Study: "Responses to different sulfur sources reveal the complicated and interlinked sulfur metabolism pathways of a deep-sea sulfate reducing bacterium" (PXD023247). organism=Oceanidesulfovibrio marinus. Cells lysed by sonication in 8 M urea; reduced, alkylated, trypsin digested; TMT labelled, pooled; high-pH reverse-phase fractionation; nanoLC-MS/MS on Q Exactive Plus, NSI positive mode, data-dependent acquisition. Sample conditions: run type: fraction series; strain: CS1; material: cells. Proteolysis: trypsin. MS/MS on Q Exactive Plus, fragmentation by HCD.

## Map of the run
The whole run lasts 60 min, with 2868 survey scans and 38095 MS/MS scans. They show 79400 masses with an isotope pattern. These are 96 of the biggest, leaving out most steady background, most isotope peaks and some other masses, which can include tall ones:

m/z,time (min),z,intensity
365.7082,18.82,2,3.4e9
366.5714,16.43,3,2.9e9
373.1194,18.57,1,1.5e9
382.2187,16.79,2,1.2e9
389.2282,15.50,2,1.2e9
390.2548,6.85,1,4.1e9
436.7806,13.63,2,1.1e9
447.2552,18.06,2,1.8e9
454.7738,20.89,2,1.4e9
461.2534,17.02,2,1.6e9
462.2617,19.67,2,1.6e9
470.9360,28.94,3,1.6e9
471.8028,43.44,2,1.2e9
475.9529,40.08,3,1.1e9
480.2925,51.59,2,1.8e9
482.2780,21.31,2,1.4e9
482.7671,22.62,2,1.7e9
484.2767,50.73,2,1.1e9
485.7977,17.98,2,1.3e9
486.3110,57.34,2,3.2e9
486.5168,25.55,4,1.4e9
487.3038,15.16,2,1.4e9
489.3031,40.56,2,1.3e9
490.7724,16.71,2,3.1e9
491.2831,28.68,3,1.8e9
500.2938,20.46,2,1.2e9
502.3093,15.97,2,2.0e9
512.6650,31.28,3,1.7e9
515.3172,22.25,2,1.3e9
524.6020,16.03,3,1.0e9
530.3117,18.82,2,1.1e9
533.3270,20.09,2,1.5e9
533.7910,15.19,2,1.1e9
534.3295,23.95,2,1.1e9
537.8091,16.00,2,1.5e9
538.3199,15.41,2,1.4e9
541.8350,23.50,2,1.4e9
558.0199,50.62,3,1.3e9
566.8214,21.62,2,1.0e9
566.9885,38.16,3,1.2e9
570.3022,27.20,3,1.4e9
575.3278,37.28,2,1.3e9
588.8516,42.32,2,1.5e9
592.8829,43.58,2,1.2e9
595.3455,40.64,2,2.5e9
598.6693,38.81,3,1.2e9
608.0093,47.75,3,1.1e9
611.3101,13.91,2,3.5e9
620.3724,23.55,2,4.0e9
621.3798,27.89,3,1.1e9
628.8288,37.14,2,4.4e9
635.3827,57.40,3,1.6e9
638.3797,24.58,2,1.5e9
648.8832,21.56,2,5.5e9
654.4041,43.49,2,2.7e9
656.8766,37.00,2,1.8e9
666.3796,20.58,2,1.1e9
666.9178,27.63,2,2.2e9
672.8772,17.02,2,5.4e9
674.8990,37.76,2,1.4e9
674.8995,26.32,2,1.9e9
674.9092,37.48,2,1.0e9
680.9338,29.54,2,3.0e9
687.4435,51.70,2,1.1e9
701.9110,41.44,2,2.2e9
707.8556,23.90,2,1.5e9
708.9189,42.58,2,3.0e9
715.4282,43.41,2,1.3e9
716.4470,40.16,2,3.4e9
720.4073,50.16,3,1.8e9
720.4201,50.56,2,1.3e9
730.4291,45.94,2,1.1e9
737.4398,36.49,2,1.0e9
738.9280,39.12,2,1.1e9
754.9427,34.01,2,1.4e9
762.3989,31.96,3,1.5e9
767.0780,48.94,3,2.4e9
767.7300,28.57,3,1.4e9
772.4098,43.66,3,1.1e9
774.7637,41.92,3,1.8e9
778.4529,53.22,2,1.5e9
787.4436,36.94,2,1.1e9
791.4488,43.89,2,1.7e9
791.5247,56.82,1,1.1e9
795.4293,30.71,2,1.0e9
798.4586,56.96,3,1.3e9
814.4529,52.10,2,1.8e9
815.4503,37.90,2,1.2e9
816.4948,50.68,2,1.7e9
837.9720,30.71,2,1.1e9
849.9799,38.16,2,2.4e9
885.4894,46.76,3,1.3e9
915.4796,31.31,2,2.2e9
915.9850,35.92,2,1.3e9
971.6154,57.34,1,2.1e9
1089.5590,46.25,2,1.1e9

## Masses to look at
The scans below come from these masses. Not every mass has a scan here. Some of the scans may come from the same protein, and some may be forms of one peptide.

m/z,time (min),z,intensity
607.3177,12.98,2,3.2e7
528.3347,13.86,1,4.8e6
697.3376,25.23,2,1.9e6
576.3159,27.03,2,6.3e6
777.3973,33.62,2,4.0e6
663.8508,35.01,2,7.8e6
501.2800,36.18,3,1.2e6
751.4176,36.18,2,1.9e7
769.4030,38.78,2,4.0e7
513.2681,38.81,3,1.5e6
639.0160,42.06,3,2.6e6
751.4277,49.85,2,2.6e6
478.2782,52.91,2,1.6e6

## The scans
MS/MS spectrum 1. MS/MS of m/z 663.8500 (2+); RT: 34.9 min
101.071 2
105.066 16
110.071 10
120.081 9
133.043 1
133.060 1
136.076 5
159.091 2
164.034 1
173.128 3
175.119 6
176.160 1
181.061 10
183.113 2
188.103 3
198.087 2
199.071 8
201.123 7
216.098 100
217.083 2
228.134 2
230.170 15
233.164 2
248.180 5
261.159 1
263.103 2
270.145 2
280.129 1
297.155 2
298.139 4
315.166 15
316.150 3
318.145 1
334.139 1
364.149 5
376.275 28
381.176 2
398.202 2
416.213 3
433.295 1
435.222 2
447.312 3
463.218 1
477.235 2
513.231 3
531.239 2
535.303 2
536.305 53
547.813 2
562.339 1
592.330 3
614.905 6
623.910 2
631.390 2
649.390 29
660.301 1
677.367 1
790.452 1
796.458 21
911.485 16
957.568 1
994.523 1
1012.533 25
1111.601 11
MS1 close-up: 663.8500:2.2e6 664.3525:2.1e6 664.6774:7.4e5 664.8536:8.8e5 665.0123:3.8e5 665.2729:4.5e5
Sequences that fit: {"SQVTDFLC[Carbamidomethyl]K[TMT6plex]": 0.99}
Fragment assignments:
376.275,y1
536.305,y2
649.390,y3
796.458,y4
911.485,y5
1012.533,y6
1111.601,y7
216.098,b2
315.166,b3
416.213,b4
531.239,b5
994.523,y6-H2O
198.087,b2-H2O
199.071,b2-NH3
297.155,b3-H2O
298.139,b3-NH3
398.202,b4-H2O
513.231,b5-H2O
660.301,b6-H2O
188.103,a2
173.128,VT-CO internal
183.113,VT-H2O internal
201.123,VT internal
217.083,TD internal
228.134,QV internal
233.164,FL-CO internal
261.159,FL internal
263.103,DF internal
316.150,VTD internal
364.149,TDF internal
463.218,VTDF internal
477.235,TDFL internal
101.071,immonium Q
120.081,immonium F
133.043,immonium C(cam)
230.170,whole tag

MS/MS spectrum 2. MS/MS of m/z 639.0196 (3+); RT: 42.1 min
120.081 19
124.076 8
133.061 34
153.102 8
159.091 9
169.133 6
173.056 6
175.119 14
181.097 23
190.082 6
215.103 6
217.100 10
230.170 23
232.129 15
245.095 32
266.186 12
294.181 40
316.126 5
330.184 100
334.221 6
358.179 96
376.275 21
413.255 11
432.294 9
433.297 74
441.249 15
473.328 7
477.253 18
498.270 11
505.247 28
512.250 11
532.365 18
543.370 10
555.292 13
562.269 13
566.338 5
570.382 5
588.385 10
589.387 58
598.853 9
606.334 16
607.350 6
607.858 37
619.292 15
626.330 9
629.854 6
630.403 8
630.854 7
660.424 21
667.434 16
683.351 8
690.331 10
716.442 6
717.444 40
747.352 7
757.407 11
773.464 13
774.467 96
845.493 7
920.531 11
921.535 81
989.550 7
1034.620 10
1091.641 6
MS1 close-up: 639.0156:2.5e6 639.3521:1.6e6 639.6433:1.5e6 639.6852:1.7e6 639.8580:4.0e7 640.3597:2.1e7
Sequences that fit: unknown

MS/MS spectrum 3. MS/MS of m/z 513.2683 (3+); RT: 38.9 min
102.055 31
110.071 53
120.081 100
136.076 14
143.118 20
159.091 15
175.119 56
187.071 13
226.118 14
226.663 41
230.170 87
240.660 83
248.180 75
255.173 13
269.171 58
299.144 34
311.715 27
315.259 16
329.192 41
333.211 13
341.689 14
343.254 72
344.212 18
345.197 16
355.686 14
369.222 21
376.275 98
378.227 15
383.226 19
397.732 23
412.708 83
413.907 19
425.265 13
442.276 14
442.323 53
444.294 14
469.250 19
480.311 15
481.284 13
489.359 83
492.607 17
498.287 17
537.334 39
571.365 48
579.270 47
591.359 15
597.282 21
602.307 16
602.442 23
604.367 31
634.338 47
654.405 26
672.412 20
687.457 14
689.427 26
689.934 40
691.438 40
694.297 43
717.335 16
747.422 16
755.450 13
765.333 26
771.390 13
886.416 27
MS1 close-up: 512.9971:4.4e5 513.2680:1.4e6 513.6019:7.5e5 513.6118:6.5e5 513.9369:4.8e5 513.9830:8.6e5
Sequences that fit: {"[TMT6plex]-LVETTADSMWR": 0.99}
Fragment assignments:
175.119,y1
579.270,y4
694.297,y5
765.333,y6
343.254,b1
442.323,b2
571.365,b3
672.412,b4
654.405,b4-H2O
755.450,b5-H2O
315.259,a1
102.055,immonium E
159.091,immonium W
230.170,whole tag
Further peaks fit a co-eluting peptide: [TMT6plex]-EAFGLADC[Carbamidomethyl]LPGR, charge 3, m/z 512.27; its peaks: y3 329.192, y4 442.276, y5 602.307, b4 634.338, y6 717.335, b5 747.422

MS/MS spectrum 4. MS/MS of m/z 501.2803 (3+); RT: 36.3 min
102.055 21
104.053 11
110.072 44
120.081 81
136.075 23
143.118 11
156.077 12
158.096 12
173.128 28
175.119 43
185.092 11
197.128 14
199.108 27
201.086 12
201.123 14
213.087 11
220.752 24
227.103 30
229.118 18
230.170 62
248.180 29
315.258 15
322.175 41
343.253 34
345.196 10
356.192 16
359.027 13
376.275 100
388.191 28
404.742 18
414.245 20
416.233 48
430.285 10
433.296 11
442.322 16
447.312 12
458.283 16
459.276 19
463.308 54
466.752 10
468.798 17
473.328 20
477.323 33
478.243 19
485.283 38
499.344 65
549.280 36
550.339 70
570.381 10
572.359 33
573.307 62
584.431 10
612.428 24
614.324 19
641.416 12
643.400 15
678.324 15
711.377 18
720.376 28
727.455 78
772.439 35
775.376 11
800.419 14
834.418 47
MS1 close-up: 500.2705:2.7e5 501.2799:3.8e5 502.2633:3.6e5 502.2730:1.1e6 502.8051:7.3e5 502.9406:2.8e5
Sequences that fit: {"[TMT6plex]-IVGIDPEAGVM[Oxidation]R": 0.99}
Fragment assignments:
175.119,y1
478.243,y4
549.280,y5
678.324,y6
775.376,y7
388.191,y7++
343.253,b1
442.322,b2
499.344,b3
612.428,b4
727.455,b5
414.245,y4-CH4SO
485.283,y5-CH4SO
614.324,y6-CH4SO
711.377,y7-CH4SO
356.192,y7-CH4SO++
315.258,a1
584.431,a4
102.055,immonium E
104.053,immonium M
230.170,whole tag

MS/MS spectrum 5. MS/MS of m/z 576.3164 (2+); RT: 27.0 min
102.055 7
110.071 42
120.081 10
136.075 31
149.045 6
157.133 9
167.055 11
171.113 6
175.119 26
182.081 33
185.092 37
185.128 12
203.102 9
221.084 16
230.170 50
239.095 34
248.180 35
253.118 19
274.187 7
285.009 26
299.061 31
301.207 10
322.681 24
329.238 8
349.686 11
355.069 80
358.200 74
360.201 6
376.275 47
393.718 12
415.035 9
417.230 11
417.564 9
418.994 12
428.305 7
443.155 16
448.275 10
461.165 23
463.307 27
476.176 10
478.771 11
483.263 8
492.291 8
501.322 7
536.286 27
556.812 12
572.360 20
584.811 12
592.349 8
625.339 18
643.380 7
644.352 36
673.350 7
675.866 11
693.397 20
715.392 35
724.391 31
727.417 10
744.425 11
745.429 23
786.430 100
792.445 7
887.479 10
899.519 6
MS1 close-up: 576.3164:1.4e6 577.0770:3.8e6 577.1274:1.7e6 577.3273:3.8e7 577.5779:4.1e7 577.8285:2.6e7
Sequences that fit: {"[TMT6plex]-ATAGNAAIAY": 0.99}
Fragment assignments:
182.081,y1
253.118,y2
301.207,b1
644.352,b5
715.392,b6
786.430,b7
899.519,b8
136.075,immonium Y
230.170,whole tag

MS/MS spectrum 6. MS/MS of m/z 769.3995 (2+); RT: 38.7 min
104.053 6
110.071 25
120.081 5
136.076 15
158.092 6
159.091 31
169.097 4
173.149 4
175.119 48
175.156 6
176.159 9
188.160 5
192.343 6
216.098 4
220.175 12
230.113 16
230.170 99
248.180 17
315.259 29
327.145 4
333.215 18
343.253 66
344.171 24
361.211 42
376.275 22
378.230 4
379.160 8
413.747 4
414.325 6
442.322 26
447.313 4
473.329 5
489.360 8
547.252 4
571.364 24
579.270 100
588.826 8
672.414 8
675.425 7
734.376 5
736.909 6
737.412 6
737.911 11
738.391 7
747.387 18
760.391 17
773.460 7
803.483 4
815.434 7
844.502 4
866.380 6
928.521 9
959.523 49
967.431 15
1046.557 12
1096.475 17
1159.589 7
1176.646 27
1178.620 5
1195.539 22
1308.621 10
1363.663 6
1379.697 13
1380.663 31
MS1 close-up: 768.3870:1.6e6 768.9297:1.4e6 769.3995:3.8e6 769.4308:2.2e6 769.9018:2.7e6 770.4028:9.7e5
The same neutral mass as scan 3, in a different charge state and at about the same time. Recurring here: scan 3's b1, b2, b3, b4, y1 and y4.
Sequences that fit: {"[TMT6plex]-LVETTADSMWR": 0.99}
Fragment assignments:
175.119,y1
579.270,y4
866.380,y7
967.431,y8
1096.475,y9
1195.539,y10
343.253,b1
442.322,b2
571.364,b3
672.414,b4
773.460,b5
844.502,b6
959.523,b7
1046.557,b8
1363.663,b10
158.092,y1-NH3
344.171,y2-NH3
1159.589,b9-H2O
315.259,a1
414.325,a2
760.391,parent-H2O++
104.053,immonium M
159.091,immonium W
230.170,whole tag

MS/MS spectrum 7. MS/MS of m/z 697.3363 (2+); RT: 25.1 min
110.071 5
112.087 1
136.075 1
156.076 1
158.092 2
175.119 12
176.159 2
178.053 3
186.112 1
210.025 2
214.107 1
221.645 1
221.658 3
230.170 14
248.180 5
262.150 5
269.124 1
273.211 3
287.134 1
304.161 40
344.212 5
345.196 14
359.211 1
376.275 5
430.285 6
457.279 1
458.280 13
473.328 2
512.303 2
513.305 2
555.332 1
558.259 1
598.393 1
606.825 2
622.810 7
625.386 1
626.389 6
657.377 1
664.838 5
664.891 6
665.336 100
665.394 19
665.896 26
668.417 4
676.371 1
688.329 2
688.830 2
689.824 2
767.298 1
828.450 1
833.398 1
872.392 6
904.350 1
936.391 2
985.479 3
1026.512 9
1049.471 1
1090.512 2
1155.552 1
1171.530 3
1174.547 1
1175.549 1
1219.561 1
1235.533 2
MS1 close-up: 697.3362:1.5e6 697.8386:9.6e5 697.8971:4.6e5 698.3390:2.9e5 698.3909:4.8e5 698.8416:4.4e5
Sequences that fit: {"[TMT6plex]-DIPIC[Carbamidomethyl]M[Oxidation]DER": 0.99}
Fragment assignments:
175.119,y1
304.161,y2
936.391,y7
1049.471,y8
345.196,b1
458.280,b2
555.332,b3
668.417,b4
828.450,b5
1090.512,b7
1219.561,b8
158.092,y1-NH3
287.134,y2-NH3
872.392,y7-CH4SO
985.479,y8-CH4SO
1026.512,b7-CH4SO
1155.552,b8-CH4SO
430.285,a2
665.336,parent-CH4SO++
688.329,parent-H2O++
112.087,immonium R-NH3
230.170,whole tag
688.830,parent-H2O++ M+1

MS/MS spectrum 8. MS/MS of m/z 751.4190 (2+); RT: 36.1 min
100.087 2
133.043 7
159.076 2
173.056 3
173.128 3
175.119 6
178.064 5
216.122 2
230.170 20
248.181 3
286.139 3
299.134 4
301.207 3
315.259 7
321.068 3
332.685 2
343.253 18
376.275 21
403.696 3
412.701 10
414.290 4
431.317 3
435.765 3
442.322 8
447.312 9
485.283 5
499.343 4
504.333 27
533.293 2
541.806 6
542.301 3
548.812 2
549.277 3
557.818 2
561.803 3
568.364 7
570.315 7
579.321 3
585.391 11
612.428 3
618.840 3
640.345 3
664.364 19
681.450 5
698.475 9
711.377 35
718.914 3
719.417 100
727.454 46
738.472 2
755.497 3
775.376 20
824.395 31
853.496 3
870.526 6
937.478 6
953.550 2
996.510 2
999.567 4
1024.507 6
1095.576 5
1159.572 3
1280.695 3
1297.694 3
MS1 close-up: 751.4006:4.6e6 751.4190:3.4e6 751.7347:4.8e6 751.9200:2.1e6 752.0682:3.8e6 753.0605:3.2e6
The same neutral mass as scan 4, in a different charge state and at about the same time. Recurring here: scan 4's b1, b2, b3, b4, b5, y1, y5 and y7.
Sequences that fit: {"[TMT6plex]-IVGIDPEAGVM[Oxidation]R": 0.99}
Fragment assignments:
175.119,y1
549.277,y5
775.376,y7
1159.572,y11
343.253,b1
442.322,b2
499.343,b3
612.428,b4
727.454,b5
953.550,b7
485.283,y5-CH4SO
711.377,y7-CH4SO
996.510,y10-CH4SO
1095.576,y11-CH4SO
315.259,a1
719.417,parent-CH4SO++
286.139,GID internal
230.170,whole tag

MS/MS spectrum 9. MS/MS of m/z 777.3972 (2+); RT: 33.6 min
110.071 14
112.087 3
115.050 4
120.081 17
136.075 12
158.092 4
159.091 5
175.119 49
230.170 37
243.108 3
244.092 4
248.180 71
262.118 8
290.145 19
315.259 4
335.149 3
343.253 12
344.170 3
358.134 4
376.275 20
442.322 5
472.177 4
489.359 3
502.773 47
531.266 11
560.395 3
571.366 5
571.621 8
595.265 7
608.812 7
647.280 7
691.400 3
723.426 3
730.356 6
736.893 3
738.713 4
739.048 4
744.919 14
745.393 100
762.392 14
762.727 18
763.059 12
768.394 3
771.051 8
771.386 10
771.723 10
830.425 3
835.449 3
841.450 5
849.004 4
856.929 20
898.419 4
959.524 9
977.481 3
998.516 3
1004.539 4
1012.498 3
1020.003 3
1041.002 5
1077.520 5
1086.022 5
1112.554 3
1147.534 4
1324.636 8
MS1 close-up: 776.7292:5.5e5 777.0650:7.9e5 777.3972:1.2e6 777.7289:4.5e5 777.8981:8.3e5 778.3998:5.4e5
Against scan 6, the neutral mass is about 16.00 Da heavier. Shared peaks include scan 6's b1, b2, b3, b7 and y1. Moved by the same mass: that scan's y4 to 595.265.
Sequences that fit: {"[TMT6plex]-LVETTADSM[Oxidation]WR": 0.90}
Fragment assignments:
175.119,y1
595.265,y4
343.253,b1
442.322,b2
571.366,b3
959.524,b7
158.092,y1-NH3
344.170,y2-NH3
531.266,y4-CH4SO
1147.534,y10-CH4SO
315.259,a1
745.393,parent-CH4SO++
768.394,parent-H2O++
112.087,immonium R-NH3
159.091,immonium W
230.170,whole tag

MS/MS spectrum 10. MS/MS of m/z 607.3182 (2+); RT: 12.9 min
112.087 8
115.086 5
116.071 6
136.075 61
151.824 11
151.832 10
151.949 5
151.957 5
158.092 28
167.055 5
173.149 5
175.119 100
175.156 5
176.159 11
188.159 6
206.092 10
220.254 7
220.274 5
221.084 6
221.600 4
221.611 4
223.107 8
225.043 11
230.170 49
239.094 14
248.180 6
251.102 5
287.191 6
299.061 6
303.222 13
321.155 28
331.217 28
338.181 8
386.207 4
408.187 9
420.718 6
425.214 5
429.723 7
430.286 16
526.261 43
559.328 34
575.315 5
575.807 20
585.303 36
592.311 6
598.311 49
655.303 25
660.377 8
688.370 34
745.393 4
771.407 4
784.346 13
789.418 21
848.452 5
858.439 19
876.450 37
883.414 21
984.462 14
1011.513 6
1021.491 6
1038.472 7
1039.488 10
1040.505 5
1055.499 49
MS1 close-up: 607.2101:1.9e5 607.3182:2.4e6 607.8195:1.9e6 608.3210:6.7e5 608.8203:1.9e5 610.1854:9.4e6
Sequences that fit: {"[TMT6plex]-TVEETSYR": 0.99}
Fragment assignments:
175.119,y1
338.181,y2
425.214,y3
526.261,y4
655.303,y5
784.346,y6
883.414,y7
331.217,b1
430.286,b2
559.328,b3
688.370,b4
789.418,b5
876.450,b6
158.092,y1-NH3
321.155,y2-NH3
408.187,y3-NH3
771.407,b5-H2O
858.439,b6-H2O
303.222,a1
660.377,a4
848.452,a6
598.311,parent-H2O++
223.107,SY-CO internal
251.102,SY internal
112.087,immonium R-NH3
136.075,immonium Y
230.170,whole tag

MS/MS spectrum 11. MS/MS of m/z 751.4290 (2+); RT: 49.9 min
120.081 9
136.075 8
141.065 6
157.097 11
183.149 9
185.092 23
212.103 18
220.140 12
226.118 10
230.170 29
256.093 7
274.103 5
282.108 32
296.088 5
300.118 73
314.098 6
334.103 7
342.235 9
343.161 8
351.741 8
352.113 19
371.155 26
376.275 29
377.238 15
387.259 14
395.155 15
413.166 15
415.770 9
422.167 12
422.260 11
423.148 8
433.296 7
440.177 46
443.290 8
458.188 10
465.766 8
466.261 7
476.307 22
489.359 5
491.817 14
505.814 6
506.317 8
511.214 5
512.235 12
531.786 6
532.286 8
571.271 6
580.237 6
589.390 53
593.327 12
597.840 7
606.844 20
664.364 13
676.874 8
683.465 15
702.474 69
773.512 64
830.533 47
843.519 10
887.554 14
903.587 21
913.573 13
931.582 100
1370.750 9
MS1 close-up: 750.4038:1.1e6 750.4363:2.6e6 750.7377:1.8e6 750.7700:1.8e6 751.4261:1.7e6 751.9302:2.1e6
Sequences that fit: unknown

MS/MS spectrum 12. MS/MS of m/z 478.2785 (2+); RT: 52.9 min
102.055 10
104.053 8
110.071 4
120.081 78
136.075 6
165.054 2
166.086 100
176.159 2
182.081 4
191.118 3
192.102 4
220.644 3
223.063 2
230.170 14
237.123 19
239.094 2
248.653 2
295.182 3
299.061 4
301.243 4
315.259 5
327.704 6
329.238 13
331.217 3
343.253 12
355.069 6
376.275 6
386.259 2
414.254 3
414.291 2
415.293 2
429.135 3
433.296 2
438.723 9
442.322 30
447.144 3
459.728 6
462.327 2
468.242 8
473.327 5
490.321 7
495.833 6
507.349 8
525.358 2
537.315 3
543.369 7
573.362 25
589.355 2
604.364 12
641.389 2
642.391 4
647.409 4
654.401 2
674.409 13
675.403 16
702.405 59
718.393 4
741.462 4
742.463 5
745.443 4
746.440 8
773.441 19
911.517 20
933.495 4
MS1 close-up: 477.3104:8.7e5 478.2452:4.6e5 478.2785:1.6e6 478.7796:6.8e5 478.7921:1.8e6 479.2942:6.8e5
Sequences that fit: not identified

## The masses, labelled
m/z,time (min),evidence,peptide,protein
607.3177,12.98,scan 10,[TMT6plex]-TVEETSYR,YgeY family selenium metabolism-linked hydrolase (A0ABX6NE59)
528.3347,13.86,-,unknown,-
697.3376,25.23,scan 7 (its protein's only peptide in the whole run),[TMT6plex]-DIPIC[Carbamidomethyl]M[Oxidation]DER,rlmH (rests on one peptide)
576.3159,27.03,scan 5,[TMT6plex]-ATAGNAAIAY,YgeY family selenium metabolism-linked hydrolase (A0ABX6NE59)
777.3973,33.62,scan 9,[TMT6plex]-LVETTADSM[Oxidation]WR,Glycine betaine ABC transporter substrate-binding protein (A0ABX6NLA8)
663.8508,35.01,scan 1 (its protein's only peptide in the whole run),SQVTDFLC[Carbamidomethyl]K[TMT6plex],Uncharacterized protein (A0A6P1ZDK0) (rests on one peptide)
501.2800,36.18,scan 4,[TMT6plex]-IVGIDPEAGVM[Oxidation]R,Glycine betaine ABC transporter substrate-binding protein (A0ABX6NLA8)
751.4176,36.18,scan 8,[TMT6plex]-IVGIDPEAGVM[Oxidation]R,Glycine betaine ABC transporter substrate-binding protein (A0ABX6NLA8)
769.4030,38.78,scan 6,[TMT6plex]-LVETTADSMWR,Glycine betaine ABC transporter substrate-binding protein (A0ABX6NLA8)
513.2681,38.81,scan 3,[TMT6plex]-LVETTADSMWR,Glycine betaine ABC transporter substrate-binding protein (A0ABX6NLA8)
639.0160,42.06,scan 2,unknown,-
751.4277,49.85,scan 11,unknown,-
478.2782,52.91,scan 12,unknown,-

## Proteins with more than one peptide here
- Scans 3, 4, 6, 8 and 9: 2 peptides of Glycine betaine ABC transporter substrate-binding protein (E8L03_18635, A0ABX6NLA8). These scans cover residues 70-80 and 165-176 of its 310 residues.
- Scans 5 and 10: 2 peptides of YgeY family selenium metabolism-linked hydrolase (E8L03_05120, A0ABX6NE59). These scans cover residues 302-309 and 393-402 of its 406 residues.